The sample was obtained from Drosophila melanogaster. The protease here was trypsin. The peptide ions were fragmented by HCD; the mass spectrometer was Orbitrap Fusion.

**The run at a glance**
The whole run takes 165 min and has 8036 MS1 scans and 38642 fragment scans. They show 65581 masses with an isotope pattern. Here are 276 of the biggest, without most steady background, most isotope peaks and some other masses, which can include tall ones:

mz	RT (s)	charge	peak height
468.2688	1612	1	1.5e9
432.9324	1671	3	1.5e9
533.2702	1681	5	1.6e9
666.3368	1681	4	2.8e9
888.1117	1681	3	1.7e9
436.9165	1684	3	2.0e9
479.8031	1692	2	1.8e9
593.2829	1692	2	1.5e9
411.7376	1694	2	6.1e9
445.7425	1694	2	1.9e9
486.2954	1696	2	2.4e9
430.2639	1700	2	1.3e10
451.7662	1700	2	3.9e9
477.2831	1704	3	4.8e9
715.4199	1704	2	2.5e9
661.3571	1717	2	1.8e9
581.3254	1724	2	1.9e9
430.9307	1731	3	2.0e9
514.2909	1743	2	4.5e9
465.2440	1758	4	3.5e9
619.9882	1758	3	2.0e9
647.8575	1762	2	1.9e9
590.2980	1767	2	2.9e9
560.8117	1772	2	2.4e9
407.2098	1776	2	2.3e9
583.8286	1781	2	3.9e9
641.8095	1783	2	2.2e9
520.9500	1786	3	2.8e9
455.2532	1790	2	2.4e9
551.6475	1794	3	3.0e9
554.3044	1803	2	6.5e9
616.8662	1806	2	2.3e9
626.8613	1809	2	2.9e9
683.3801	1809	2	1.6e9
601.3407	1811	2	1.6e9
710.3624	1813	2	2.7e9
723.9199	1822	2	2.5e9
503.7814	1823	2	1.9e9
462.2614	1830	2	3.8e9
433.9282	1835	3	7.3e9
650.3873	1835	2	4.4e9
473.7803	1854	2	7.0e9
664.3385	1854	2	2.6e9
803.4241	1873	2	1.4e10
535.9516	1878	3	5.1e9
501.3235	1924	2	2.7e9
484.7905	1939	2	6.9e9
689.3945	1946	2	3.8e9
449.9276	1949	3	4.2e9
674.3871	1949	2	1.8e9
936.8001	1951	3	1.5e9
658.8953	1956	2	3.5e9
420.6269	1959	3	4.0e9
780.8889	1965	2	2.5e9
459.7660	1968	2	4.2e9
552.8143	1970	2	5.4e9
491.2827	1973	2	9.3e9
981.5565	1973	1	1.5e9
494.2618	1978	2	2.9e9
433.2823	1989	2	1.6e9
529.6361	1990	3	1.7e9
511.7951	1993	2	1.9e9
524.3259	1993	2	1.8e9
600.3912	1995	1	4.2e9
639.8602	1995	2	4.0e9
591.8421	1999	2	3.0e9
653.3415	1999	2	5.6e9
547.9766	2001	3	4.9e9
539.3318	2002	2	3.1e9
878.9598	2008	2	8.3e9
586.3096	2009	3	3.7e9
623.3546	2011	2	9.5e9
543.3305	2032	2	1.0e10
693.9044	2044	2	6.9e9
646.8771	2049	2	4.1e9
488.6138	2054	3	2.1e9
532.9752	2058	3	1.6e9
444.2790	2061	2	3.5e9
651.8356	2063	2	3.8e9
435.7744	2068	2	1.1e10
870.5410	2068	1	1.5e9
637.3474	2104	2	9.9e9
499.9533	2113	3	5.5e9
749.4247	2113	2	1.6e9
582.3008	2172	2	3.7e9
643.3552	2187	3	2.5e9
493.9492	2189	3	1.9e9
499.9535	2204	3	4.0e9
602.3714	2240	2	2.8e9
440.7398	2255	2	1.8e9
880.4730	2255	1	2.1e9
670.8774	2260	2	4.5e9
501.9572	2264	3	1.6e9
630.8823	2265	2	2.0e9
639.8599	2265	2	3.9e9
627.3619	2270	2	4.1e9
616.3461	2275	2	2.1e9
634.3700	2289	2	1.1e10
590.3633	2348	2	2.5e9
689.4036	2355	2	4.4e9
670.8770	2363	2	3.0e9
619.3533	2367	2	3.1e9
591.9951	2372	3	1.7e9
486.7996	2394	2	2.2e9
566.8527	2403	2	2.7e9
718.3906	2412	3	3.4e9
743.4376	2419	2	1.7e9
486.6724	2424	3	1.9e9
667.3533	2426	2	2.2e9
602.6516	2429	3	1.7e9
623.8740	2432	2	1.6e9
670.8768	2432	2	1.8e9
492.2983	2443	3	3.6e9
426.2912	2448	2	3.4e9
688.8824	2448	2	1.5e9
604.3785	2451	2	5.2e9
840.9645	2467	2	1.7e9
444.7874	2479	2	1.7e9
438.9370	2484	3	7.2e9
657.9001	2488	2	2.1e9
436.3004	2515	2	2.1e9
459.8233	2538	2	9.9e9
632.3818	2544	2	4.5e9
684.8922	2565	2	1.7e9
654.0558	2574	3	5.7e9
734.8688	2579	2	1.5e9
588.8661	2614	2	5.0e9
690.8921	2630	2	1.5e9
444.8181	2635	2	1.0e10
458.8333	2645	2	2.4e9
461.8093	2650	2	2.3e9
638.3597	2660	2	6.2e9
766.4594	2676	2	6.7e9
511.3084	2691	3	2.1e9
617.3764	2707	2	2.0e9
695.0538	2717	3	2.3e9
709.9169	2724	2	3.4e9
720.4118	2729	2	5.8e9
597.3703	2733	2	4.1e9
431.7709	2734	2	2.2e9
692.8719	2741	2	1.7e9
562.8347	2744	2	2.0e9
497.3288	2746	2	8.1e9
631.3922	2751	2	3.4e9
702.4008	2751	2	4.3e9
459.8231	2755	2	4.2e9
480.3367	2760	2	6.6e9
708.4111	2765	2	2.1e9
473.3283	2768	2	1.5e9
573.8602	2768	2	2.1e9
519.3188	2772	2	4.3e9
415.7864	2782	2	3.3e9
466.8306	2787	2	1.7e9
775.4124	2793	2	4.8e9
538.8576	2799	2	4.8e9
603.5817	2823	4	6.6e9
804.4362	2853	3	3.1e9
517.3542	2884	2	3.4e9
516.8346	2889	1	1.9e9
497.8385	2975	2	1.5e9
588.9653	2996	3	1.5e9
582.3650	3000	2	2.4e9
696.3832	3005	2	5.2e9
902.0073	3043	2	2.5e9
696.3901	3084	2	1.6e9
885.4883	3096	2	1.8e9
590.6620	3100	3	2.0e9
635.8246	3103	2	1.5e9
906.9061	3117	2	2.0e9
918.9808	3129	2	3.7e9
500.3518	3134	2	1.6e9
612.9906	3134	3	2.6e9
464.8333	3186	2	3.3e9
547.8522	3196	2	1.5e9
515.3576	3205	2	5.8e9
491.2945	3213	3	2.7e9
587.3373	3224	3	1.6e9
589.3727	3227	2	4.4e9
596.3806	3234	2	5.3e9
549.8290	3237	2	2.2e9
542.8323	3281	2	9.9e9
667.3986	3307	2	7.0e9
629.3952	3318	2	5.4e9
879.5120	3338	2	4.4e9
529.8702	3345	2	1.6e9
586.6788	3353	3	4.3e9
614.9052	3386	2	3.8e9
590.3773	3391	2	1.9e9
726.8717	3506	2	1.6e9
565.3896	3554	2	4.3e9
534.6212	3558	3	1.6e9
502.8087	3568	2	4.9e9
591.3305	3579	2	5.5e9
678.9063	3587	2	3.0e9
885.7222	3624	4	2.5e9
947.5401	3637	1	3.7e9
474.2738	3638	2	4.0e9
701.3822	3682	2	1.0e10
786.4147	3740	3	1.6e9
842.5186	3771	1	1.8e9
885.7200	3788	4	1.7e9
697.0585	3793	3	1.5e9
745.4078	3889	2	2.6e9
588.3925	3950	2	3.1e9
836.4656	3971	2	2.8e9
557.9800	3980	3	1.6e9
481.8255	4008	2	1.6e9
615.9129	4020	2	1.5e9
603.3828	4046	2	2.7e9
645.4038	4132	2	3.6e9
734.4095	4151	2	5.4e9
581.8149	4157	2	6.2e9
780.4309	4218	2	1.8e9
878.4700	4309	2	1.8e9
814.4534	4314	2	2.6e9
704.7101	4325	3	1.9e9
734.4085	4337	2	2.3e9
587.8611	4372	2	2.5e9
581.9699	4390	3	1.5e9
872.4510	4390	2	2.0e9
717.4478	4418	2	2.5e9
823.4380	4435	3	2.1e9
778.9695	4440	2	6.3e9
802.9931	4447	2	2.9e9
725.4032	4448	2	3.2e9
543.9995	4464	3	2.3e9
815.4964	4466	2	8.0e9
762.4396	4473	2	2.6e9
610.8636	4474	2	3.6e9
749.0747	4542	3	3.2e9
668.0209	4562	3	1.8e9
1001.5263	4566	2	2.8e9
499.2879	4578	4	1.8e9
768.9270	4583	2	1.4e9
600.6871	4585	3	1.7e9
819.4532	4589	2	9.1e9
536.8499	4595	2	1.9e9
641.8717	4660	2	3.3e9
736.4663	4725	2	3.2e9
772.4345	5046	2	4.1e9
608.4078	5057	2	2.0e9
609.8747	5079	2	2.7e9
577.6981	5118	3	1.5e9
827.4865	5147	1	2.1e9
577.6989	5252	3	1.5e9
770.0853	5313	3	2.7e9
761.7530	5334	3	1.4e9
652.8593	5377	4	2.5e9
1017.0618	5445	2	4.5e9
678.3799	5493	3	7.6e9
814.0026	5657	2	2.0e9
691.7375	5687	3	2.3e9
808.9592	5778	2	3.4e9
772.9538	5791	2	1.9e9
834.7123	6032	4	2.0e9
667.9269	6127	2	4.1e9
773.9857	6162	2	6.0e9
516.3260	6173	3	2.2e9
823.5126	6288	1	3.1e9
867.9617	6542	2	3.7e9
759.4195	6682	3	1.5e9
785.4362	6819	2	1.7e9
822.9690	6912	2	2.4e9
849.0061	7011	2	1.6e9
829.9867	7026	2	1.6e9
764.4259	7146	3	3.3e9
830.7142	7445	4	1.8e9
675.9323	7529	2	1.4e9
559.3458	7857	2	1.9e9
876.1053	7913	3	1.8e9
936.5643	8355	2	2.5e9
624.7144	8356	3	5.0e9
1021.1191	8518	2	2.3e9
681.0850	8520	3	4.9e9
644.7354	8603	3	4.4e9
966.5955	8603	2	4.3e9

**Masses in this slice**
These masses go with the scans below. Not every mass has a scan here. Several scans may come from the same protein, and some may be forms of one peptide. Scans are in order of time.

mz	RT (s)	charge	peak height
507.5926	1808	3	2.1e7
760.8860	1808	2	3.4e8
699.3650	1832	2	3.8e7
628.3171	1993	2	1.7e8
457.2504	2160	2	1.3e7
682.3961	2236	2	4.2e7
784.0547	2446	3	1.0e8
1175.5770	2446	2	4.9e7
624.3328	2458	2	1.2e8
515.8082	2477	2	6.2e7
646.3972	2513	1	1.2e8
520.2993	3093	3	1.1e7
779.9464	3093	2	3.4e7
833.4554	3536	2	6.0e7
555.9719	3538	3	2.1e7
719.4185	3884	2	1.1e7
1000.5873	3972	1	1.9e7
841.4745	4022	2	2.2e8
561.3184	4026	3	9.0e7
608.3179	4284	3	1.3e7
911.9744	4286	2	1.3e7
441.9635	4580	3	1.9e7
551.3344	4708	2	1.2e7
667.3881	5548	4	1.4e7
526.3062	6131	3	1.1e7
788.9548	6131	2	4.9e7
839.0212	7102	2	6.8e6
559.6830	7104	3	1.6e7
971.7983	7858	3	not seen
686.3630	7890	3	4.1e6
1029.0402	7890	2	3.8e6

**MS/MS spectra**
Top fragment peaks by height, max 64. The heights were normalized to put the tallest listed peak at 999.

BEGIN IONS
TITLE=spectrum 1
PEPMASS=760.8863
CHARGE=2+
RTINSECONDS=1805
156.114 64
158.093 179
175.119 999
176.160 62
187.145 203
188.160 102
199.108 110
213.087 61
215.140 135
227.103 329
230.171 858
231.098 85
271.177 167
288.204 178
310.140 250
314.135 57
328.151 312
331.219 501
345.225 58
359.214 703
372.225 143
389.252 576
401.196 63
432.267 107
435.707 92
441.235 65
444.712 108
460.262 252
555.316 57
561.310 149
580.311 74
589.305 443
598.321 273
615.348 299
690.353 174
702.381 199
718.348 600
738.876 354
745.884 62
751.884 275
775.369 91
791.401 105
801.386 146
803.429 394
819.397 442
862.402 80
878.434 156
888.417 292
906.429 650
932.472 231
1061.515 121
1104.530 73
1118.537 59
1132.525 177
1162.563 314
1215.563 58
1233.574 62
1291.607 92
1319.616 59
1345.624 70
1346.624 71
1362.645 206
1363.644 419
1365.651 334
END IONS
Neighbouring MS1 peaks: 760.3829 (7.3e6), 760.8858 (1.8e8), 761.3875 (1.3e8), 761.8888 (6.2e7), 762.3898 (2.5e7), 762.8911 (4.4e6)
Putative peptide: [TMT6plex]-ETEETSPETLR
ID confidence: 0.99
Fragment ions: {"y1-NH3": 158.093, "y1": 175.119, "TL-CO internal": 187.145, "PE-CO internal": 199.108, "TE-H2O internal": 213.087, "TL internal": 215.140, "PE internal": 227.103, "tag ion": 230.171, "TE internal": 231.098, "y2-NH3": 271.177, "y2": 288.204, "PET-H2O internal": 310.140, "SPE internal": 314.135, "PET internal": 328.151, "a1": 331.219, "b1": 359.214, "y3-NH3": 372.225, "y3": 389.252, "a2": 432.267, "PETL internal": 441.235, "b2": 460.262, "a3": 561.310, "b3": 589.305, "y5-NH3": 598.321, "y5": 615.348, "a4": 690.353, "y6": 702.381, "b4": 718.348, "parent-H2O++": 751.884, "a5": 791.401, "b5-H2O": 801.386, "y7": 803.429, "b5": 819.397, "a6": 878.434, "b6-H2O": 888.417, "b6": 906.429, "y8": 932.472, "y9": 1061.515, "a8": 1104.530, "b8": 1132.525, "y10": 1162.563, "b9-H2O": 1215.563, "b9": 1233.574}

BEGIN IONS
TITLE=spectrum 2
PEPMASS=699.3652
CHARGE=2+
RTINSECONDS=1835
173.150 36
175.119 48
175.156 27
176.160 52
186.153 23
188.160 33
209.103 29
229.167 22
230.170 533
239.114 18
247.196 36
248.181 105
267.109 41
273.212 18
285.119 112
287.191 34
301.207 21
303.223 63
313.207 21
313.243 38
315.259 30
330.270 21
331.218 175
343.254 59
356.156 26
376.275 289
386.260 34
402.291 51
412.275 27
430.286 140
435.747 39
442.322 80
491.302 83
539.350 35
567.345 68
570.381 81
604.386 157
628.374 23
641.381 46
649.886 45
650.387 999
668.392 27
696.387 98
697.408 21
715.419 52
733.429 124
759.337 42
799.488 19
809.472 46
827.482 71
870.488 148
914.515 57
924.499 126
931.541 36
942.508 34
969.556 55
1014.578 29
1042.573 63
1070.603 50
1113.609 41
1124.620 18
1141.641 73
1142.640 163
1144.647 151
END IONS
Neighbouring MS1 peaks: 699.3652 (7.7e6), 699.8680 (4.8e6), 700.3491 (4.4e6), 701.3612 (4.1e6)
Putative peptide: [TMT6plex]-LVQQESQAHE
ID confidence: 0.90
Fragment ions: {"tag ion": 230.170, "y2-H2O": 267.109, "y2": 285.119, "a1": 315.259, "b1": 343.254, "y3": 356.156, "b2": 442.322, "b3": 570.381, "a5": 799.488, "b5-H2O": 809.472, "b5": 827.482, "b6": 914.515, "a7": 1014.578, "b7": 1042.573, "b8": 1113.609}

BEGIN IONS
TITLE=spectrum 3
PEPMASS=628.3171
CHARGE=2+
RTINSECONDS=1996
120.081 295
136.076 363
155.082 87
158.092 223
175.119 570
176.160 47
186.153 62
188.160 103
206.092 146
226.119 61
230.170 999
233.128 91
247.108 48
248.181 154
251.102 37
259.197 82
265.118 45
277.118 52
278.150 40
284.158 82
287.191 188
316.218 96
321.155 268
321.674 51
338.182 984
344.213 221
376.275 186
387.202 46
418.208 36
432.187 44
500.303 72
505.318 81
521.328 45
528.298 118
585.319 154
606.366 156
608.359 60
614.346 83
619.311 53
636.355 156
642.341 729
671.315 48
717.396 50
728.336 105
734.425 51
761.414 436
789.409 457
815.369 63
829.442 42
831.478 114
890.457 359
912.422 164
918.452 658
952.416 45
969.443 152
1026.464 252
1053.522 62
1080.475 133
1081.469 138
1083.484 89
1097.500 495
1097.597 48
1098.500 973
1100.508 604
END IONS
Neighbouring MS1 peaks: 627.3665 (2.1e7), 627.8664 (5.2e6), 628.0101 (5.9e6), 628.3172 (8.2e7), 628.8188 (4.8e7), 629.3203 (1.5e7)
Putative peptide: [TMT6plex]-GGPSGGFEYR
ID confidence: 0.99
Fragment ions: {"imm. F": 120.081, "imm. Y": 136.076, "GP internal": 155.082, "y1-NH3": 158.092, "y1": 175.119, "tag ion": 230.170, "a1": 259.197, "FE internal": 277.118, "b1": 287.191, "a2": 316.218, "y2-NH3": 321.155, "y2": 338.182, "b2": 344.213, "a4": 500.303, "b4": 528.298, "b5": 585.319, "a6": 614.346, "parent-H2O++": 619.311, "b6": 642.341, "y5": 671.315, "y6": 728.336, "a7": 761.414, "b7": 789.409, "y7": 815.369, "a8": 890.457, "y8": 912.422, "b8": 918.452, "y9-NH3": 952.416, "y9": 969.443}

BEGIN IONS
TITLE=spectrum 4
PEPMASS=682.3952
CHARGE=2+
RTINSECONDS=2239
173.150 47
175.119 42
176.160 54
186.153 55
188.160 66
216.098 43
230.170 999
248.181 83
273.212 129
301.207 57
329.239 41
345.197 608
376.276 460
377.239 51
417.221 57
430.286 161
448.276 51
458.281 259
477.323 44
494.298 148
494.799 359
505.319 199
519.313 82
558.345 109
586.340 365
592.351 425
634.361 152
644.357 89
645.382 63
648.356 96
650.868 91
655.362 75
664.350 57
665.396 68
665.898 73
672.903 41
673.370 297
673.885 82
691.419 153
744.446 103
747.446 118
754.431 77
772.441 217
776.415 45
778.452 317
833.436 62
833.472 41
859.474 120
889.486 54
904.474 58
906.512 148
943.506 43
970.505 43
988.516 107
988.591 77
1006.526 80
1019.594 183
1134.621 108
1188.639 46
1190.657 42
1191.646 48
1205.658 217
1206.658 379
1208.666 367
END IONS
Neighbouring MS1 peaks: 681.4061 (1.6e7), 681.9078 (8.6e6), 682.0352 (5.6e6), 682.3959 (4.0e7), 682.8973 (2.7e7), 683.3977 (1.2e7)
Putative peptide: [TMT6plex]-DLQSVSEK[TMT6plex]
ID confidence: 0.99
Fragment ions: {"QS internal": 216.098, "tag ion": 230.170, "b1": 345.197, "y1": 376.276, "a2": 430.286, "b2": 458.281, "y2": 505.319, "a3": 558.345, "b3": 586.340, "y3": 592.351, "a4": 645.382, "b4-H2O": 655.362, "b4": 673.370, "parent-NH3++": 673.885, "y4": 691.419, "a5": 744.446, "b5-H2O": 754.431, "b5": 772.441, "y5": 778.452, "b6": 859.474, "y6-NH3": 889.486, "y6": 906.512, "b7-H2O": 970.505, "b7": 988.516, "y7": 1019.594}

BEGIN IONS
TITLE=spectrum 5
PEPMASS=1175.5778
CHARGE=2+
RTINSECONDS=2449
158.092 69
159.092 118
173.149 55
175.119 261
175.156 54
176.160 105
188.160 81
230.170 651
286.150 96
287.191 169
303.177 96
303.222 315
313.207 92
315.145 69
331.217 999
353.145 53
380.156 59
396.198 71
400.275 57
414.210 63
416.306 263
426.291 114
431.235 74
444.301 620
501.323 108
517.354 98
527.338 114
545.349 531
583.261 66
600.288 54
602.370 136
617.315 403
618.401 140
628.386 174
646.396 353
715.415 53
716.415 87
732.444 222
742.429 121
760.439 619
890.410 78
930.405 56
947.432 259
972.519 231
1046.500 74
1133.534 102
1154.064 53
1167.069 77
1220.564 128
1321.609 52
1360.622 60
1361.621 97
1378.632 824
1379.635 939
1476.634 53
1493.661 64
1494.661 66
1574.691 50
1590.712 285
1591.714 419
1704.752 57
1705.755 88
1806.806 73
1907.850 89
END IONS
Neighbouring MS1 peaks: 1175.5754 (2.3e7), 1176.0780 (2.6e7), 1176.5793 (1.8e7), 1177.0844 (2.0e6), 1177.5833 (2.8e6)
Putative peptide: [TMT6plex]-TITTNPDGTSSVGGSEWQQR
ID confidence: 0.99
Fragment ions: {"y1-NH3": 158.092, "imm. W": 159.092, "y1": 175.119, "tag ion": 230.170, "y2-NH3": 286.150, "y2": 303.177, "a1": 303.222, "WQ internal": 315.145, "b1": 331.217, "y3-NH3": 414.210, "a2": 416.306, "b2-H2O": 426.291, "y3": 431.235, "b2": 444.301, "a3": 517.354, "b3-H2O": 527.338, "b3": 545.349, "y4-NH3": 600.288, "y4": 617.315, "a4": 618.401, "b4-H2O": 628.386, "b4": 646.396, "a5": 732.444, "b5-H2O": 742.429, "b5": 760.439, "y7": 890.410, "y8-NH3": 930.405, "y8": 947.432, "b7": 972.519, "y9": 1046.500, "y10": 1133.534, "parent-NH3++": 1167.069, "y11": 1220.564, "y12": 1321.609, "y13-H2O": 1360.622, "y13-H2O isotope": 1361.621, "y13": 1378.632, "y13 isotope": 1379.635, "y14-NH3": 1476.634, "y14": 1493.661, "y14 isotope": 1494.661, "y15": 1590.712, "y15 isotope": 1591.714, "y16": 1704.752, "y16 isotope": 1705.755}

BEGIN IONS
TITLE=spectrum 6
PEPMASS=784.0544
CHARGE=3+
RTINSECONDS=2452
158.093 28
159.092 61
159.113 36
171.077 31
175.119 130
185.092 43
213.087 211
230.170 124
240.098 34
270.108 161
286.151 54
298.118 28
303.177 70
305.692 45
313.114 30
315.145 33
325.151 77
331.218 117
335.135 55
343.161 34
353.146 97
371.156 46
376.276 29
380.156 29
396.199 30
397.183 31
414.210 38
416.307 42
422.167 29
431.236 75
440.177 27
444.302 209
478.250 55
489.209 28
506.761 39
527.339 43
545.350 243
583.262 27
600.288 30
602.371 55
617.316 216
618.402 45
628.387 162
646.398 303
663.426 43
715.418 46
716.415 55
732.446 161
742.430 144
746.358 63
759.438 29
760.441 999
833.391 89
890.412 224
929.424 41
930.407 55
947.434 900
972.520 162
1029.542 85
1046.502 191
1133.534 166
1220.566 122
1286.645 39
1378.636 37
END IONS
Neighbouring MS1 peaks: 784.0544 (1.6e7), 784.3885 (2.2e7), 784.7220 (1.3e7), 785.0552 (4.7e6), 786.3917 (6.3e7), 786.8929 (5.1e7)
Same neutral mass as scan 5, in a different charge state and at about the same time. Recurring here: that scan's y3, y4, y7, y8, y9, y10, y11 and y13.
Putative peptide: [TMT6plex]-TITTNPDGTSSVGGSEWQQR
ID confidence: 0.99
Fragment ions: {"y1-NH3": 158.093, "imm. W": 159.092, "y1": 175.119, "PD-CO internal": 185.092, "PD internal": 213.087, "tag ion": 230.170, "PDG internal": 270.108, "y2-NH3": 286.151, "y2": 303.177, "WQ internal": 315.145, "b1": 331.218, "PDGT internal": 371.156, "y3-NH3": 414.210, "a2": 416.307, "y3": 431.236, "b2": 444.302, "b3-H2O": 527.339, "b3": 545.350, "y4-NH3": 600.288, "y4": 617.316, "a4": 618.402, "b4-H2O": 628.387, "b4": 646.398, "a5": 732.446, "b5-H2O": 742.430, "y5": 746.358, "b5": 760.441, "y6": 833.391, "y7": 890.412, "y8-H2O": 929.424, "y8-NH3": 930.407, "y8": 947.434, "b7": 972.520, "b8": 1029.542, "y9": 1046.502, "y10": 1133.534, "y11": 1220.566, "b11-H2O": 1286.645, "y13": 1378.636}

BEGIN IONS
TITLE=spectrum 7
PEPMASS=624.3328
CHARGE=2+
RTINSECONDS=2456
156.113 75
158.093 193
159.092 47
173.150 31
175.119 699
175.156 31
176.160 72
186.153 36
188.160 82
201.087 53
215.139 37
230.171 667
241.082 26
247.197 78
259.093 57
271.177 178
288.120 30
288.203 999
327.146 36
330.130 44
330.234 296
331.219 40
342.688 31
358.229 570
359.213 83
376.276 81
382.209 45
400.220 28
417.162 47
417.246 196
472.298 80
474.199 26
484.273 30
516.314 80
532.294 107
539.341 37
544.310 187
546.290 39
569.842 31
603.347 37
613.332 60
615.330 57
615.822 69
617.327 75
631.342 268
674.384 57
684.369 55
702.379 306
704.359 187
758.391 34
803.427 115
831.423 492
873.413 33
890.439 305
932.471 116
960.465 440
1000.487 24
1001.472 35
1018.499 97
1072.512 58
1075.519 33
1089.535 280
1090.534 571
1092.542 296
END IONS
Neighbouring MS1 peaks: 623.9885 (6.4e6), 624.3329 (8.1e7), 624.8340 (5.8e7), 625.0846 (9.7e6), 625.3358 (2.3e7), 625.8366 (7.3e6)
Putative peptide: [TMT6plex]-QWSAEELR
ID confidence: 0.99
Fragment ions: {"y1-NH3": 158.093, "imm. W": 159.092, "y1": 175.119, "AE internal": 201.087, "tag ion": 230.171, "EE-H2O internal": 241.082, "EE internal": 259.093, "y2-NH3": 271.177, "SAE internal": 288.120, "y2": 288.203, "AEE internal": 330.130, "a1": 330.234, "b1": 358.229, "y3-NH3": 400.220, "SAEE internal": 417.162, "y3": 417.246, "WSAE internal": 474.199, "a2": 516.314, "b2": 544.310, "y4": 546.290, "a3": 603.347, "b3-H2O": 613.332, "parent-H2O++": 615.330, "parent-NH3++": 615.822, "y5": 617.327, "b3": 631.342, "a4": 674.384, "b4-H2O": 684.369, "b4": 702.379, "y6": 704.359, "a5": 803.427, "b5": 831.423, "y7-NH3": 873.413, "y7": 890.439, "a6": 932.471, "b6": 960.465}

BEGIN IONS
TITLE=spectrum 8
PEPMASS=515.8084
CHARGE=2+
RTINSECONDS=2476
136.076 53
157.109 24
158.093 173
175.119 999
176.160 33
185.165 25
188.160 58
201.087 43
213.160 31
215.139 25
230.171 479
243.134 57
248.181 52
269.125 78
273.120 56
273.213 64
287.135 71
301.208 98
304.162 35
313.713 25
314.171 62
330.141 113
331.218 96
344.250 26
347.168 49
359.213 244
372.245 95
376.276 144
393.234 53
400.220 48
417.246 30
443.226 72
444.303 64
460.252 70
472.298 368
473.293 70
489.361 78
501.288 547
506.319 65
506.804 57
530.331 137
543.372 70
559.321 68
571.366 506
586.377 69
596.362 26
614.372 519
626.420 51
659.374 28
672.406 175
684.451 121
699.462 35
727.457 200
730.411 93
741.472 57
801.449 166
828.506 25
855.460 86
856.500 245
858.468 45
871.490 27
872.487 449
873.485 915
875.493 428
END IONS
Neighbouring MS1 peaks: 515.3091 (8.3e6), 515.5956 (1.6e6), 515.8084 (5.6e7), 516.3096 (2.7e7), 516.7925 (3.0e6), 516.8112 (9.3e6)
Putative peptide: [TMT6plex]-AAELLER
ID confidence: 0.70
Could also be: [TMT6plex]-AAEILER, probability 0.30
The sequence fits with Ile and with Leu.
Fragment ions for the leading candidate: {"y1-H2O": 157.109, "y1-NH3": 158.093, "y1": 175.119, "tag ion": 230.171, "a1": 273.213, "y2-NH3": 287.135, "b1": 301.208, "y2": 304.162, "AEL internal": 314.171, "a2": 344.250, "b2": 372.245, "y3-NH3": 400.220, "y3": 417.246, "a3": 473.293, "b3": 501.288, "parent-H2O++": 506.804, "y4": 530.331, "a4": 586.377, "b4-H2O": 596.362, "b4": 614.372, "y5": 659.374, "a5": 699.462, "b5": 727.457, "y6": 730.411, "a6": 828.506, "b6": 856.500}

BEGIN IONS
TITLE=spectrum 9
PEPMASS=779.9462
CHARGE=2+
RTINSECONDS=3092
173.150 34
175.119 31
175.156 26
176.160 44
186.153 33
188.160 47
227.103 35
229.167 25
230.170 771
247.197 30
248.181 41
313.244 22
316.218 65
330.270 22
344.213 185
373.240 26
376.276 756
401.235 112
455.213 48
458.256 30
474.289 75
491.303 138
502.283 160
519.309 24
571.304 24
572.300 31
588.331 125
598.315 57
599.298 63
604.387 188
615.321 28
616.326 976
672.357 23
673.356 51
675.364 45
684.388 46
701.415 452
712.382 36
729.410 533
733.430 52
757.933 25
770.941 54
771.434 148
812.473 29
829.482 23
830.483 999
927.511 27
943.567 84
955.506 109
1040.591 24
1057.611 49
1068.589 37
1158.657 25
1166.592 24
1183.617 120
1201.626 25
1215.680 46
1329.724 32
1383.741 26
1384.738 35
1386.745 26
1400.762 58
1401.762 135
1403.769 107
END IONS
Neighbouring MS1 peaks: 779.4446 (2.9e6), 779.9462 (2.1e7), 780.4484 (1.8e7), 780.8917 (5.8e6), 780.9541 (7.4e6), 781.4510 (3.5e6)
Putative peptide: [TMT6plex]-NGTNIPELDK[TMT6plex]
ID confidence: 0.99
Fragment ions: {"PE internal": 227.103, "tag ion": 230.170, "a1": 316.218, "b1": 344.213, "a2": 373.240, "y1": 376.276, "b2": 401.235, "PELD internal": 455.213, "a3": 474.289, "y2": 491.303, "b3": 502.283, "a4": 588.331, "b4-H2O": 598.315, "b4-NH3": 599.298, "y3": 604.387, "b4": 616.326, "a5": 701.415, "b5-NH3": 712.382, "b5": 729.410, "y4": 733.430, "parent-H2O++": 770.941, "parent-NH3++": 771.434, "y5-H2O": 812.473, "y5": 830.483, "a7": 927.511, "y6": 943.567, "b7": 955.506, "y7-NH3": 1040.591, "y7": 1057.611, "b8": 1068.589, "y8": 1158.657, "b9-NH3": 1166.592, "b9": 1183.617, "y9": 1215.680}

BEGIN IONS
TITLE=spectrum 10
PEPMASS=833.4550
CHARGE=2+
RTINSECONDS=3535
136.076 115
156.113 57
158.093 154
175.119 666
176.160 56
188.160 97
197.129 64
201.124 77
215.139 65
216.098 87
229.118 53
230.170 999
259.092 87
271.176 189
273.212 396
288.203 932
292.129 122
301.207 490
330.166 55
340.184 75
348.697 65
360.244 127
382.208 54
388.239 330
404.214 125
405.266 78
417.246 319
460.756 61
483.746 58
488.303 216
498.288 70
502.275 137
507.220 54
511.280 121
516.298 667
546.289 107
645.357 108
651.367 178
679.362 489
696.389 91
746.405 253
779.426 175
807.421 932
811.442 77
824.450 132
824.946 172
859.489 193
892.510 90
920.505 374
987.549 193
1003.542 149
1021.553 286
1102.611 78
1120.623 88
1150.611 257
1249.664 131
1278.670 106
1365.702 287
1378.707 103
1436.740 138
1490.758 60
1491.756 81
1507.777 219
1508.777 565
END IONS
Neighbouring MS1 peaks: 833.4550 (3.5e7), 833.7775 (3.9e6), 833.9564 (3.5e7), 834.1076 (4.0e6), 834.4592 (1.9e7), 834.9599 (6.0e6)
Putative peptide: [TMT6plex]-ASQYQITVEELR
ID confidence: 0.99
Fragment ions: {"imm. Y": 136.076, "y1-NH3": 158.093, "y1": 175.119, "IT-H2O internal": 197.129, "TV internal": 201.124, "IT internal": 215.139, "SQ internal": 216.098, "VE internal": 229.118, "tag ion": 230.170, "EE internal": 259.092, "y2-NH3": 271.176, "a1": 273.212, "y2": 288.203, "QY internal": 292.129, "b1": 301.207, "TVE internal": 330.166, "a2": 360.244, "b2": 388.239, "y3": 417.246, "a3": 488.303, "b3-H2O": 498.288, "SQYQ internal": 507.220, "b3": 516.298, "y4": 546.289, "y5": 645.357, "a4": 651.367, "b4": 679.362, "y6": 746.405, "a5": 779.426, "b5": 807.421, "parent-H2O++": 824.450, "parent-NH3++": 824.946, "y7": 859.489, "a6": 892.510, "b6": 920.505, "y8": 987.549, "b7-H2O": 1003.542, "b7": 1021.553, "b8-H2O": 1102.611, "b8": 1120.623, "y9": 1150.611, "b9": 1249.664, "y10": 1278.670, "y11": 1365.702, "b10": 1378.707}

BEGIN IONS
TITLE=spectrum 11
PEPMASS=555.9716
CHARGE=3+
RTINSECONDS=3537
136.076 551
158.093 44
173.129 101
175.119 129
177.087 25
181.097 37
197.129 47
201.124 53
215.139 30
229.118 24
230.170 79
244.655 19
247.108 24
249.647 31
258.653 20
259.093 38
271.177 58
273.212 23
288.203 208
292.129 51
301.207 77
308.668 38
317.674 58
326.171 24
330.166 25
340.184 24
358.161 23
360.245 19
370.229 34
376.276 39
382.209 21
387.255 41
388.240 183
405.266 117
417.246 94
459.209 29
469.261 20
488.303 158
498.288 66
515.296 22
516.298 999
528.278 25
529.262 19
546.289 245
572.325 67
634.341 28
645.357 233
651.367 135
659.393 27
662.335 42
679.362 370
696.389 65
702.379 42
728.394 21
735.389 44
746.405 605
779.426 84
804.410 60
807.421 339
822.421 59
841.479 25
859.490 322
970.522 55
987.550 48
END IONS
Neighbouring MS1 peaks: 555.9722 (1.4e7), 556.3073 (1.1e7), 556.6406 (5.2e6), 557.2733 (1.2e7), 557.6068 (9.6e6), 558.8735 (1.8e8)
The same neutral mass as scan 10, in a different charge state and at about the same time. The peaks in common include scan 10's y1, y2, y3, y4, y5, y6, y7 and y8.
Putative peptide: [TMT6plex]-ASQYQITVEELR
ID confidence: 0.99
Fragment ions: {"imm. Y": 136.076, "y1-NH3": 158.093, "TV-CO internal": 173.129, "y1": 175.119, "IT-H2O internal": 197.129, "TV internal": 201.124, "IT internal": 215.139, "VE internal": 229.118, "tag ion": 230.170, "EE internal": 259.093, "y2-NH3": 271.177, "a1": 273.212, "y2": 288.203, "QY internal": 292.129, "b1": 301.207, "TVE internal": 330.166, "VEE internal": 358.161, "a2": 360.245, "b2-H2O": 370.229, "b2": 388.240, "y3": 417.246, "TVEE internal": 459.209, "a3": 488.303, "b3-H2O": 498.288, "b3": 516.298, "y4-H2O": 528.278, "y4-NH3": 529.262, "y4": 546.289, "y5": 645.357, "a4": 651.367, "b4-NH3": 662.335, "b4": 679.362, "y6-H2O": 728.394, "y6": 746.405, "a5": 779.426, "b5": 807.421, "y7-H2O": 841.479, "y7": 859.490, "y8-NH3": 970.522, "y8": 987.550}

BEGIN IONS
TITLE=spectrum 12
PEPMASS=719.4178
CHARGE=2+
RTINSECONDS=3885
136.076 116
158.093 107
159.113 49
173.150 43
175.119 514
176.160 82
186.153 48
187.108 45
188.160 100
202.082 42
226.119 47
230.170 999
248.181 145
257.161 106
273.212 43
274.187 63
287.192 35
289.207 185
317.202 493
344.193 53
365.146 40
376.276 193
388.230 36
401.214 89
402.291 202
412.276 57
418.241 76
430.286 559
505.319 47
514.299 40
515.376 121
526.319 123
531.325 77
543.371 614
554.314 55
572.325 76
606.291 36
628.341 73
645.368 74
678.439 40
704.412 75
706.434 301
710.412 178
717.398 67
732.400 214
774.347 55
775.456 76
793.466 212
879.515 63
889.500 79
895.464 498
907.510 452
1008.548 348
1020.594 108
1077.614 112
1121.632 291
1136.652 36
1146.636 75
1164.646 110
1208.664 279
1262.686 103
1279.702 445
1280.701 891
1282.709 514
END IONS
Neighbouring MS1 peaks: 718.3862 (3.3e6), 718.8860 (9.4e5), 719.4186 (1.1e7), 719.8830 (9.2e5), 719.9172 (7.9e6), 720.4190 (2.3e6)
Putative peptide: [TMT6plex]-SLIYSNLGSVR
ID confidence: 0.99
Fragment ions: {"imm. Y": 136.076, "y1-NH3": 158.093, "SV-CO internal": 159.113, "y1": 175.119, "SV internal": 187.108, "SN internal": 202.082, "tag ion": 230.170, "y2-NH3": 257.161, "y2": 274.187, "a1": 289.207, "b1": 317.202, "y3-NH3": 344.193, "YSN internal": 365.146, "y4-NH3": 401.214, "a2": 402.291, "b2-H2O": 412.276, "y4": 418.241, "b2": 430.286, "y5-NH3": 514.299, "a3": 515.376, "y5": 531.325, "b3": 543.371, "y6-NH3": 628.341, "y6": 645.368, "a4": 678.439, "b4": 706.434, "parent-H2O++": 710.412, "y7": 732.400, "b5-H2O": 775.456, "b5": 793.466, "a6": 879.515, "b6-H2O": 889.500, "y8": 895.464, "b6": 907.510, "y9": 1008.548, "b7": 1020.594, "b8": 1077.614, "y10": 1121.632, "a9": 1136.652, "b9-H2O": 1146.636, "b9": 1164.646}

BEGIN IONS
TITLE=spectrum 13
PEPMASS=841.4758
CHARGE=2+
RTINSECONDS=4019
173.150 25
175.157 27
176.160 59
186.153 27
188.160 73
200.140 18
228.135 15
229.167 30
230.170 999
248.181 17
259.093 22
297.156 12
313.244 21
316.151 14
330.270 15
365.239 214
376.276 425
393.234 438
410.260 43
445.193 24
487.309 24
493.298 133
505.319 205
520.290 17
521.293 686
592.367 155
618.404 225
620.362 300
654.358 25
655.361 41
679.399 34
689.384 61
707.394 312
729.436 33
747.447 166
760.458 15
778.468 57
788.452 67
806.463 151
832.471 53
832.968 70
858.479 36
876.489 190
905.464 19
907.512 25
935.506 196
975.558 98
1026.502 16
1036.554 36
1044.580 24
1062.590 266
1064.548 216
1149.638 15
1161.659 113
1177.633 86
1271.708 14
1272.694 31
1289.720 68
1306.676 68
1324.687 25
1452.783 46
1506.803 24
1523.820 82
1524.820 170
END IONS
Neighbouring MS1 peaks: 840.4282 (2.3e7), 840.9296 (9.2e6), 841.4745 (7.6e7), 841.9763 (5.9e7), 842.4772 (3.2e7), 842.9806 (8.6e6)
Putative peptide: [TMT6plex]-YQVSVEELEK[TMT6plex]
ID confidence: 0.99
Fragment ions: {"QV-CO internal": 200.140, "QV internal": 228.135, "tag ion": 230.170, "EE internal": 259.093, "SVE internal": 316.151, "a1": 365.239, "y1": 376.276, "b1": 393.234, "SVEE internal": 445.193, "y2-H2O": 487.309, "a2": 493.298, "y2": 505.319, "b2": 521.293, "a3": 592.367, "y3": 618.404, "b3": 620.362, "a4": 679.399, "b4-H2O": 689.384, "b4": 707.394, "y4-H2O": 729.436, "y4": 747.447, "a5": 778.468, "b5-H2O": 788.452, "b5": 806.463, "parent-H2O++": 832.471, "parent-NH3++": 832.968, "y5-H2O": 858.479, "y5": 876.489, "a6": 907.512, "b6": 935.506, "y6": 975.558, "a7": 1036.554, "y7-H2O": 1044.580, "y7": 1062.590, "b7": 1064.548, "a8": 1149.638, "y8": 1161.659, "b8": 1177.633, "y9-H2O": 1271.708, "y9-NH3": 1272.694, "y9": 1289.720, "b9": 1306.676}

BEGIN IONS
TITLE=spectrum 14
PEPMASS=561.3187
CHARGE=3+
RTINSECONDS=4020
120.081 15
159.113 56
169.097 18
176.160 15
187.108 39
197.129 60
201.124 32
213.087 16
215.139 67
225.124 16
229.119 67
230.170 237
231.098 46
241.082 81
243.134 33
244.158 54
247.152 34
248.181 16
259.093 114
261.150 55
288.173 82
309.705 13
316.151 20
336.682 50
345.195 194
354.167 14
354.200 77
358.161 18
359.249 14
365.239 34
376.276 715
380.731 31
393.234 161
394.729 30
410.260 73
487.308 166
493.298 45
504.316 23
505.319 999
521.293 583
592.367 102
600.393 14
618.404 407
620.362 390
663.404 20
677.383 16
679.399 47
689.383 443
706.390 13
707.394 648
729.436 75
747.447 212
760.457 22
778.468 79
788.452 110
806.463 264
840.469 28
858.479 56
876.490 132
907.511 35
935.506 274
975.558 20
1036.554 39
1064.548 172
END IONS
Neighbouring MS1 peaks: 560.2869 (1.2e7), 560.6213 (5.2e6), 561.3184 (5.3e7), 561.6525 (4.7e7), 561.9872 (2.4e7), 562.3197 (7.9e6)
Same neutral mass as scan 13, at another charge and at about the same time. Recurring here: that scan's b6, b7, y1, y2, y3, y4, y5 and y6.
Putative peptide: [TMT6plex]-YQVSVEELEK[TMT6plex]
ID confidence: 0.99
Fragment ions: {"VS-CO internal": 159.113, "VS-H2O internal": 169.097, "VS internal": 187.108, "VE-CO internal": 201.124, "EL-CO internal": 215.139, "EL-H2O internal": 225.124, "VE internal": 229.119, "tag ion": 230.170, "EE-CO internal": 231.098, "EE-H2O internal": 241.082, "EL internal": 243.134, "y2-H2O++": 244.158, "EE internal": 259.093, "y3++": 309.705, "SVE internal": 316.151, "VEE internal": 358.161, "y1-NH3": 359.249, "a1": 365.239, "y1": 376.276, "b1": 393.234, "y2-H2O": 487.308, "a2": 493.298, "y2": 505.319, "b2": 521.293, "a3": 592.367, "y3-H2O": 600.393, "y3": 618.404, "b3": 620.362, "a4": 679.399, "b4-H2O": 689.383, "b4": 707.394, "y4-H2O": 729.436, "y4": 747.447, "a5": 778.468, "b5-H2O": 788.452, "b5": 806.463, "y5-H2O": 858.479, "y5": 876.490, "a6": 907.511, "b6": 935.506, "y6": 975.558, "a7": 1036.554, "b7": 1064.548}

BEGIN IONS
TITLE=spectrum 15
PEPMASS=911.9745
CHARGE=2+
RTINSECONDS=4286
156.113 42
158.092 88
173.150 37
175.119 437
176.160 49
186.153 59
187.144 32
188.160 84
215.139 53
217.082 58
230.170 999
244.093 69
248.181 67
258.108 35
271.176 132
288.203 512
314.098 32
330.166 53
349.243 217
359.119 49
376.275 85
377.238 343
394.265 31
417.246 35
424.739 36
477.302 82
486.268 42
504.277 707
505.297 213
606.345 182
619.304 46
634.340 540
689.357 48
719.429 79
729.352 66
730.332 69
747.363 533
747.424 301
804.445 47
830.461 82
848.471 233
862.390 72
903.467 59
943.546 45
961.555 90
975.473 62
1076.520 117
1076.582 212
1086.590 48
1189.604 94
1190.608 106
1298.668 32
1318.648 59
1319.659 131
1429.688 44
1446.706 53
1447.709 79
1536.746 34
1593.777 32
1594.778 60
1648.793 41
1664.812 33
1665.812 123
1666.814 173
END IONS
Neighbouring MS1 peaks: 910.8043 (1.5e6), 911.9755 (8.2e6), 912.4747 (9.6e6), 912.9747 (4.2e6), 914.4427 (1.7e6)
Putative peptide: [TMT6plex]-FQEITLDQDSEIR
ID confidence: 0.99
Fragment ions: {"y1-NH3": 158.092, "y1": 175.119, "IT-CO internal": 187.144, "IT internal": 215.139, "SE internal": 217.082, "tag ion": 230.170, "DQ internal": 244.093, "QE internal": 258.108, "y2-NH3": 271.176, "y2": 288.203, "TLD internal": 330.166, "a1": 349.243, "DQD internal": 359.119, "b1": 377.238, "y3": 417.246, "a2": 477.302, "y4-H2O": 486.268, "y4": 504.277, "b2": 505.297, "a3": 606.345, "y5": 619.304, "b3": 634.340, "a4": 719.429, "y6-H2O": 729.352, "y6-NH3": 730.332, "y6": 747.363, "b4": 747.424, "b5-H2O": 830.461, "b5": 848.471, "y7": 862.390, "parent-NH3++": 903.467, "b6-H2O": 943.546, "b6": 961.555, "y8": 975.473, "y9": 1076.520, "b7": 1076.582, "y10": 1189.604, "y10 isotope": 1190.608, "y11": 1318.648, "b9": 1319.659, "y12-NH3": 1429.688, "y12": 1446.706, "y12 isotope": 1447.709}

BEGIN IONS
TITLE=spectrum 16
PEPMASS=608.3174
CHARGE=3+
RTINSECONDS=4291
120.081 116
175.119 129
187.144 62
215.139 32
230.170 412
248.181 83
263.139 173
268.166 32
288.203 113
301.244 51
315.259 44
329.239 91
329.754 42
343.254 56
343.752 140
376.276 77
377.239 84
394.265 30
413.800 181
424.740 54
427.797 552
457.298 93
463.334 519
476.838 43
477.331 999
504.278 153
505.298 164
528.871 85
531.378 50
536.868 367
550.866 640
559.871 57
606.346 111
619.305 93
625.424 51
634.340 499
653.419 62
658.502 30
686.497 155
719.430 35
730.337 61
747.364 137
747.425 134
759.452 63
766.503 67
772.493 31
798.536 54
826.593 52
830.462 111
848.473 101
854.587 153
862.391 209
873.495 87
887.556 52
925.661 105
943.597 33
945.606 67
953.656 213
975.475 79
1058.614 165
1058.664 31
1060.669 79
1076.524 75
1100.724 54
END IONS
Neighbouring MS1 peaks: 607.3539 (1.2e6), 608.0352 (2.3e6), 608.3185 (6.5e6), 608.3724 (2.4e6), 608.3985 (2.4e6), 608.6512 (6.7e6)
Same neutral mass as scan 15, in a different charge state and at about the same time. Recurring here: scan 15's y1, y2, y4, y5, y6, y7, y8 and y9.
Putative peptide: [TMT6plex]-FQEITLDQDSEIR
ID confidence: 0.99
Fragment ions: {"imm. F": 120.081, "y1": 175.119, "tag ion": 230.170, "y2": 288.203, "b1": 377.239, "y4": 504.278, "b2": 505.298, "a3": 606.346, "y5": 619.305, "b3": 634.340, "a4": 719.430, "y6-NH3": 730.337, "y6": 747.364, "b4": 747.425, "b5-H2O": 830.462, "b5": 848.473, "y7": 862.391, "y8": 975.475, "y9": 1076.524}

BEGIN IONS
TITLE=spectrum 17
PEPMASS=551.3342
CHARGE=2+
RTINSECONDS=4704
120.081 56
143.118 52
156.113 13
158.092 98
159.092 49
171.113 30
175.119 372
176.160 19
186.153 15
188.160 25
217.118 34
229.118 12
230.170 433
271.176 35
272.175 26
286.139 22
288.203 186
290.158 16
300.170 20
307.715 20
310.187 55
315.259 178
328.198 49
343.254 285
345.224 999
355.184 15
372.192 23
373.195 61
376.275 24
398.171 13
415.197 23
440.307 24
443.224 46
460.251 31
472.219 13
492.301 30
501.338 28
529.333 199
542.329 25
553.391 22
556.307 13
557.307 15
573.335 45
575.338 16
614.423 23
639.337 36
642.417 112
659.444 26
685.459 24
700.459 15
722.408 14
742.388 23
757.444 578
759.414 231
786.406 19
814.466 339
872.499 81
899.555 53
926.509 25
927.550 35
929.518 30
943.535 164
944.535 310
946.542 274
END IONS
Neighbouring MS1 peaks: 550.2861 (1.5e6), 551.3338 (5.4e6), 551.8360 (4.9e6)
Putative peptide: [TMT6plex]-IWLDGIR
ID confidence: 0.99
Fragment ions: {"GI-CO internal": 143.118, "y1-NH3": 158.092, "imm. W": 159.092, "GI internal": 171.113, "y1": 175.119, "LD internal": 229.118, "tag ion": 230.170, "y2-NH3": 271.176, "WL-CO internal": 272.175, "LDG internal": 286.139, "y2": 288.203, "WL internal": 300.170, "a1": 315.259, "y3-NH3": 328.198, "b1": 343.254, "y3": 345.224, "WLD internal": 415.197, "y4-NH3": 443.224, "y4": 460.251, "WLDG internal": 472.219, "a2": 501.338, "b2": 529.333, "parent-H2O++": 542.329, "y5-NH3": 556.307, "y5": 573.335, "a3": 614.423, "b3": 642.417, "y6-NH3": 742.388, "b4": 757.444, "y6": 759.414, "b5": 814.466, "a6": 899.555, "b6": 927.550}

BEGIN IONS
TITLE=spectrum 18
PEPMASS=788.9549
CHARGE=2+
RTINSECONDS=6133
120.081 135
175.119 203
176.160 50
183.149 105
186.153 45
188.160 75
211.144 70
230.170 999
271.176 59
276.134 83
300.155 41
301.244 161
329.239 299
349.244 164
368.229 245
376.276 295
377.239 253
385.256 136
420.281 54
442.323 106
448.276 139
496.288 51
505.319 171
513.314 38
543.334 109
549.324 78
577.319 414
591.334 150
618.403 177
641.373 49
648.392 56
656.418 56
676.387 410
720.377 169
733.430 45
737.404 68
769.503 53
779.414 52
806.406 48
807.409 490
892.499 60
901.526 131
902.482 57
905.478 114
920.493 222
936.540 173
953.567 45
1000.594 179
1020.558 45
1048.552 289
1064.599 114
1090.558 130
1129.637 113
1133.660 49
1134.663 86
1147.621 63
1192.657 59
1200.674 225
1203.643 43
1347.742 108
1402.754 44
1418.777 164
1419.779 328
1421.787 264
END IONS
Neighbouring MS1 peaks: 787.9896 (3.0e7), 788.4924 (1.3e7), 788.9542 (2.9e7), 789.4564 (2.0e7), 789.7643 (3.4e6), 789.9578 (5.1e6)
Putative peptide: [TMT6plex]-FAEVLFQQPIR
ID confidence: 0.99
Fragment ions: {"imm. F": 120.081, "y1": 175.119, "tag ion": 230.170, "y2-NH3": 271.176, "AEV internal": 300.155, "a1": 349.244, "y3-NH3": 368.229, "b1": 377.239, "y3": 385.256, "a2": 420.281, "b2": 448.276, "y4-NH3": 496.288, "y4": 513.314, "a3": 549.324, "b3": 577.319, "y5": 641.373, "a4": 648.392, "b4": 676.387, "y7": 901.526, "b6": 936.540, "y8": 1000.594, "b7": 1064.599, "y9": 1129.637, "b8": 1192.657, "y10": 1200.674}

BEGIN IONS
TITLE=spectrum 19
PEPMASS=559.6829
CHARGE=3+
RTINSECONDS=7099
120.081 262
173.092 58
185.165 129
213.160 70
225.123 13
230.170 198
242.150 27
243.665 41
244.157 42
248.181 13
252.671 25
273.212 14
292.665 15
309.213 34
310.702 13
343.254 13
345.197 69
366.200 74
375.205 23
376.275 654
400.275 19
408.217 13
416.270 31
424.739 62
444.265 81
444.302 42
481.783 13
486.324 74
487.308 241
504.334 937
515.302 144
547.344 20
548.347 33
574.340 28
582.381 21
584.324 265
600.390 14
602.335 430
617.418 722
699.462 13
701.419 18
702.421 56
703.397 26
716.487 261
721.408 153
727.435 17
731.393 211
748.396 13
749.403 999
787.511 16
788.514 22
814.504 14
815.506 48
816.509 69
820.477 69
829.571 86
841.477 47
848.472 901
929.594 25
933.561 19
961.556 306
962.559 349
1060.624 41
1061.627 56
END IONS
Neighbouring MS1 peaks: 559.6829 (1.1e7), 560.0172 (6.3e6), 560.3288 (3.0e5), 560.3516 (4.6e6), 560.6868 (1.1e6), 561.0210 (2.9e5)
Putative peptide: [TMT6plex]-DVASFVLVIQK[TMT6plex]
ID confidence: 0.99
Fragment ions: {"imm. F": 120.081, "VL-CO internal": 185.165, "VL internal": 213.160, "tag ion": 230.170, "IQ internal": 242.150, "y2-NH3++": 244.157, "y2++": 252.671, "y3++": 309.213, "b1": 345.197, "y1": 376.275, "a2": 416.270, "b2": 444.265, "y2-H2O": 486.324, "a3": 487.308, "y2": 504.334, "b3": 515.302, "a4": 574.340, "b4-H2O": 584.324, "y3-NH3": 600.390, "b4": 602.335, "y3": 617.418, "y4-NH3": 699.462, "y4": 716.487, "a5": 721.408, "b5-H2O": 731.393, "b5": 749.403, "a6": 820.477, "y5": 829.571, "b6": 848.472, "a7": 933.561, "b7": 961.556, "b7 isotope": 962.559, "b8": 1060.624}

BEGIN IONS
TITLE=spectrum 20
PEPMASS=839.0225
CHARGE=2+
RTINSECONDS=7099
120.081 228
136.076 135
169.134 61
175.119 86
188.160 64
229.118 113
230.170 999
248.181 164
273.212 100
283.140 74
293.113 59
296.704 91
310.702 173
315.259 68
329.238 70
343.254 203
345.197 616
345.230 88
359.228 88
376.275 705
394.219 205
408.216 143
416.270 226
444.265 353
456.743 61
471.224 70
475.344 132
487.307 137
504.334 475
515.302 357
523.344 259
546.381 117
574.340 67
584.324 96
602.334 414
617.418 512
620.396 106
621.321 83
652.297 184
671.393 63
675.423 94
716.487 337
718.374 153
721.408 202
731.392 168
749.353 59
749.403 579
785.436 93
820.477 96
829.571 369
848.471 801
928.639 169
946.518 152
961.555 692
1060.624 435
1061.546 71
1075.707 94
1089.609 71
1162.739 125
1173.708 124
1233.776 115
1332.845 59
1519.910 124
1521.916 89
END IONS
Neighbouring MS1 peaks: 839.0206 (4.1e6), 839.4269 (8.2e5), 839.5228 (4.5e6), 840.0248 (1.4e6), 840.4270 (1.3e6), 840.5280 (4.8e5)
The same neutral mass as scan 19, in a different charge state and at about the same time. The peaks in common include scan 19's b6, b7, b8, y1, y2, y3, y4 and y5.
Putative peptide: [TMT6plex]-DVASFVLVIQK[TMT6plex]
ID confidence: 0.99
Fragment ions: {"imm. F": 120.081, "tag ion": 230.170, "b1": 345.197, "y1": 376.275, "a2": 416.270, "b2": 444.265, "a3": 487.307, "y2": 504.334, "b3": 515.302, "a4": 574.340, "b4-H2O": 584.324, "b4": 602.334, "y3": 617.418, "y4": 716.487, "a5": 721.408, "b5-H2O": 731.392, "b5": 749.403, "a6": 820.477, "y5": 829.571, "b6": 848.471, "y6": 928.639, "b7": 961.555, "b8": 1060.624, "y7": 1075.707, "y8": 1162.739, "b9": 1173.708, "y9": 1233.776, "y10": 1332.845}

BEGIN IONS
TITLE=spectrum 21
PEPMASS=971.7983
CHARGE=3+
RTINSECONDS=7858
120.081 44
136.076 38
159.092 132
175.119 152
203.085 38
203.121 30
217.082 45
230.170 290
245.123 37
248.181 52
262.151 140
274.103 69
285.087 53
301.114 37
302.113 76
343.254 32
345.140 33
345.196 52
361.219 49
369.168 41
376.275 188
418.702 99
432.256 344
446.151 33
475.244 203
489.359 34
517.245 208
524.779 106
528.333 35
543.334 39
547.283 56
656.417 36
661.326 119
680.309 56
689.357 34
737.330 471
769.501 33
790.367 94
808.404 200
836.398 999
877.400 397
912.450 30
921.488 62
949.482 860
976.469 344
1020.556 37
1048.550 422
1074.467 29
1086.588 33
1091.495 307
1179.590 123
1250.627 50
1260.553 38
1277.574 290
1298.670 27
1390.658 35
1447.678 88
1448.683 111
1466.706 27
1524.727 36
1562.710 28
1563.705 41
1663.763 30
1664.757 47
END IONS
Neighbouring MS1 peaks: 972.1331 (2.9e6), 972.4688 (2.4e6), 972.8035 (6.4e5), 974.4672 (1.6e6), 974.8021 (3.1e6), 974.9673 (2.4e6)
Putative peptide: [TMT6plex]-DGDYGVLVMATDGLWDVSENDAVSR
ID confidence: 0.99
Fragment ions: {"imm. Y": 136.076, "imm. W": 159.092, "y1": 175.119, "MA internal": 203.085, "TD internal": 217.082, "tag ion": 230.170, "y2-NH3": 245.123, "y2": 262.151, "TDG internal": 274.103, "NDA internal": 301.114, "WD internal": 302.113, "ATDG internal": 345.140, "b1": 345.196, "y3": 361.219, "y4": 432.256, "SEND internal": 446.151, "b3": 517.245, "y5": 547.283, "y6": 661.326, "b4": 680.309, "b5": 737.330, "y7": 790.367, "a6": 808.404, "b6": 836.398, "y8": 877.400, "a7": 921.488, "b7": 949.482, "y9": 976.469, "a8": 1020.556, "b8": 1048.550, "y10-NH3": 1074.467, "y10": 1091.495, "b9": 1179.590, "b10": 1250.627, "y11-NH3": 1260.553, "y11": 1277.574, "y12": 1390.658, "y13": 1447.678, "b12-H2O": 1448.683, "b12": 1466.706, "y14": 1562.710, "y14 isotope": 1563.705, "y15": 1663.763, "y15 isotope": 1664.757}

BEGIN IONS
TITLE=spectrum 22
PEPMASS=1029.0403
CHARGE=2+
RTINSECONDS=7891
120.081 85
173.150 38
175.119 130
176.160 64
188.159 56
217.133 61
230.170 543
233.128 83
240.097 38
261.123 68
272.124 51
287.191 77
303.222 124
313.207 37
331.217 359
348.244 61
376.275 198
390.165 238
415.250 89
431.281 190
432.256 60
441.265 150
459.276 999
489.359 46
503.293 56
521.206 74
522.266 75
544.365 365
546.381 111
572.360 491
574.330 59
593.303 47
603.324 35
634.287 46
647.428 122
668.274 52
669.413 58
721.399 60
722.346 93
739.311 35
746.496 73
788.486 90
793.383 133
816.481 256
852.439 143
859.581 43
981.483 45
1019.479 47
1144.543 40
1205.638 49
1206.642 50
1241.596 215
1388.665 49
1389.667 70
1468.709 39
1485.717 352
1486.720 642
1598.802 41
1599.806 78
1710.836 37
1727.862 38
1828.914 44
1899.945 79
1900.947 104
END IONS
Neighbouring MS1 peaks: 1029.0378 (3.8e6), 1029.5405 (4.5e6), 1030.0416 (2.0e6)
Putative peptide: [TMT6plex]-TQLPFPYEMFAAGISR
ID confidence: 0.99
Fragment ions: {"imm. F": 120.081, "y1": 175.119, "tag ion": 230.170, "PY-CO internal": 233.128, "PY internal": 261.123, "a1": 303.222, "b1": 331.217, "PYE internal": 390.165, "a2": 431.281, "y4": 432.256, "b2-H2O": 441.265, "b2": 459.276, "y5": 503.293, "PYEM internal": 521.206, "a3": 544.365, "b3": 572.360, "y6": 574.330, "PFPYE internal": 634.287, "PYEMF internal": 668.274, "b4": 669.413, "y7": 721.399, "PYEMFA internal": 739.311, "a5": 788.486, "b5": 816.481, "y8": 852.439, "y9": 981.483, "y10": 1144.543, "b8": 1205.638, "b8 isotope": 1206.642, "y11": 1241.596, "y12": 1388.665, "y12 isotope": 1389.667, "y13": 1485.717, "y14": 1598.802, "y14 isotope": 1599.806}

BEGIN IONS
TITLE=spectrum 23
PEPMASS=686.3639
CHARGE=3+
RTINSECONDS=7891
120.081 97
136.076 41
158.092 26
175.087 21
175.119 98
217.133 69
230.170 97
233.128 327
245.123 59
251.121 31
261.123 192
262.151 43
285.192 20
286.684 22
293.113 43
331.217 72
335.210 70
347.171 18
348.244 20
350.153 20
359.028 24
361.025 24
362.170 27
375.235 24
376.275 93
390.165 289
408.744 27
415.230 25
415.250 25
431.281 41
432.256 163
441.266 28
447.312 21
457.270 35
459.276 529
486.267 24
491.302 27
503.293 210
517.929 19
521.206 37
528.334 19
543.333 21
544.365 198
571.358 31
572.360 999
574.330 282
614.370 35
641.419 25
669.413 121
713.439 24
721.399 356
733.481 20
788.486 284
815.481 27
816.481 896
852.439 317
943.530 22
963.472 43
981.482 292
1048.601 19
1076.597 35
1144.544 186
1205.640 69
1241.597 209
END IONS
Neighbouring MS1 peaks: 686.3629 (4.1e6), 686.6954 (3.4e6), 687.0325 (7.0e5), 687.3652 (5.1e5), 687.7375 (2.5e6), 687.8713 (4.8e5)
The same neutral mass as scan 22, at another charge and at about the same time. Recurring here: that scan's y4, y5, y6, y7, y8, y9, y10 and y11.
Putative peptide: [TMT6plex]-TQLPFPYEMFAAGISR
ID confidence: 0.99
Fragment ions: {"imm. F": 120.081, "imm. Y": 136.076, "y1-NH3": 158.092, "y1": 175.119, "tag ion": 230.170, "PY-CO internal": 233.128, "y2-NH3": 245.123, "PY internal": 261.123, "y2": 262.151, "YE internal": 293.113, "b1": 331.217, "FAAG internal": 347.171, "MFA internal": 350.153, "y3": 375.235, "PYE internal": 390.165, "y4-NH3": 415.230, "a2": 431.281, "y4": 432.256, "b2-H2O": 441.266, "b2": 459.276, "y5-NH3": 486.267, "y5": 503.293, "PYEM internal": 521.206, "a3": 544.365, "b3": 572.360, "y6": 574.330, "a4": 641.419, "b4": 669.413, "y7": 721.399, "a5": 788.486, "b5": 816.481, "y8": 852.439, "y9-H2O": 963.472, "y9": 981.482, "a7": 1048.601, "b7": 1076.597, "y10": 1144.544, "b8": 1205.640, "y11": 1241.597}

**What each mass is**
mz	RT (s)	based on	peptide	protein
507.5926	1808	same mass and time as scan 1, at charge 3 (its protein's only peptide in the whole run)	[TMT6plex]-ETEETSPETLR	Egm (rests on one peptide)
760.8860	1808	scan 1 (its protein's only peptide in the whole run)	[TMT6plex]-ETEETSPETLR	Egm (rests on one peptide)
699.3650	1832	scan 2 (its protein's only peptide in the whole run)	[TMT6plex]-LVQQESQAHE	GH09623p (Q9VBA0) (rests on one peptide)
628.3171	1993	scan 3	[TMT6plex]-GGPSGGFEYR	Tig
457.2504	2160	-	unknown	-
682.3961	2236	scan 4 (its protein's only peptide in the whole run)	[TMT6plex]-DLQSVSEK[TMT6plex]	a variant or close relative of CHK kinase-like domain-containing protein (Q9VBS4) (rests on one peptide)
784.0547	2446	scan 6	[TMT6plex]-TITTNPDGTSSVGGSEWQQR	Tig
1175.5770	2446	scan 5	[TMT6plex]-TITTNPDGTSSVGGSEWQQR	Tig
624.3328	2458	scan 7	[TMT6plex]-QWSAEELR	Tig
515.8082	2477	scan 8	[TMT6plex]-AAELLER (I or L uncertain)	Tig
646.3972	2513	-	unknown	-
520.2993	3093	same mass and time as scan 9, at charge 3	[TMT6plex]-NGTNIPELDK[TMT6plex]	norpA (or a close relative)
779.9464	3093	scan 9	[TMT6plex]-NGTNIPELDK[TMT6plex]	norpA (or a close relative)
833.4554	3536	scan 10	[TMT6plex]-ASQYQITVEELR	Tig
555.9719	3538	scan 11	[TMT6plex]-ASQYQITVEELR	Tig
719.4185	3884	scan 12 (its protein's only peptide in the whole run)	[TMT6plex]-SLIYSNLGSVR	Zyx (rests on one peptide)
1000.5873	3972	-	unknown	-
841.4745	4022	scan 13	[TMT6plex]-YQVSVEELEK[TMT6plex]	Tig
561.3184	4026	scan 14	[TMT6plex]-YQVSVEELEK[TMT6plex]	Tig
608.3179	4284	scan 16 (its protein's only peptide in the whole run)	[TMT6plex]-FQEITLDQDSEIR	Usp47 (rests on one peptide)
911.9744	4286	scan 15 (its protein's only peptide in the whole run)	[TMT6plex]-FQEITLDQDSEIR	Usp47 (rests on one peptide)
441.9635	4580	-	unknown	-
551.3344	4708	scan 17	[TMT6plex]-IWLDGIR	norpA
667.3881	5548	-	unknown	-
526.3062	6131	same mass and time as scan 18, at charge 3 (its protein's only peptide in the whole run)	[TMT6plex]-FAEVLFQQPIR	GH21972p (B0BNN6) (rests on one peptide)
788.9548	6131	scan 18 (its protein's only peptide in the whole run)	[TMT6plex]-FAEVLFQQPIR	GH21972p (B0BNN6) (rests on one peptide)
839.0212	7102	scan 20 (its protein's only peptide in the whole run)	[TMT6plex]-DVASFVLVIQK[TMT6plex]	dpy (rests on one peptide)
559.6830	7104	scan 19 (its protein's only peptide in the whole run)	[TMT6plex]-DVASFVLVIQK[TMT6plex]	dpy (rests on one peptide)
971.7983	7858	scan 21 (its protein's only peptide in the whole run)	[TMT6plex]-DGDYGVLVMATDGLWDVSENDAVSR	PP2C (rests on one peptide)
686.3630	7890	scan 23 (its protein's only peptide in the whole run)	[TMT6plex]-TQLPFPYEMFAAGISR	mst (rests on one peptide)
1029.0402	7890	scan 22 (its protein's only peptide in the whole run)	[TMT6plex]-TQLPFPYEMFAAGISR	mst (rests on one peptide)

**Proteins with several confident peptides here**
- Scans 3, 5, 6, 7, 8, 10, 11, 13 and 14: 6 peptides of Tiggrin (Tig, Q9VMD9). These scans cover residues 132-138, 282-301, 604-613, 1090-1097, 1707-1718 and 2037-2046 of its 2188 residues.
- Scans 9 and 17: 2 peptides of Isoform C of 1-phosphatidylinositol 4,5-bisphosphate phosphodiesterase (norpA, P13217-2). These scans cover residues 92-101 and 130-136 of its 1095 residues. 1 of the peptides could also come from a close relative.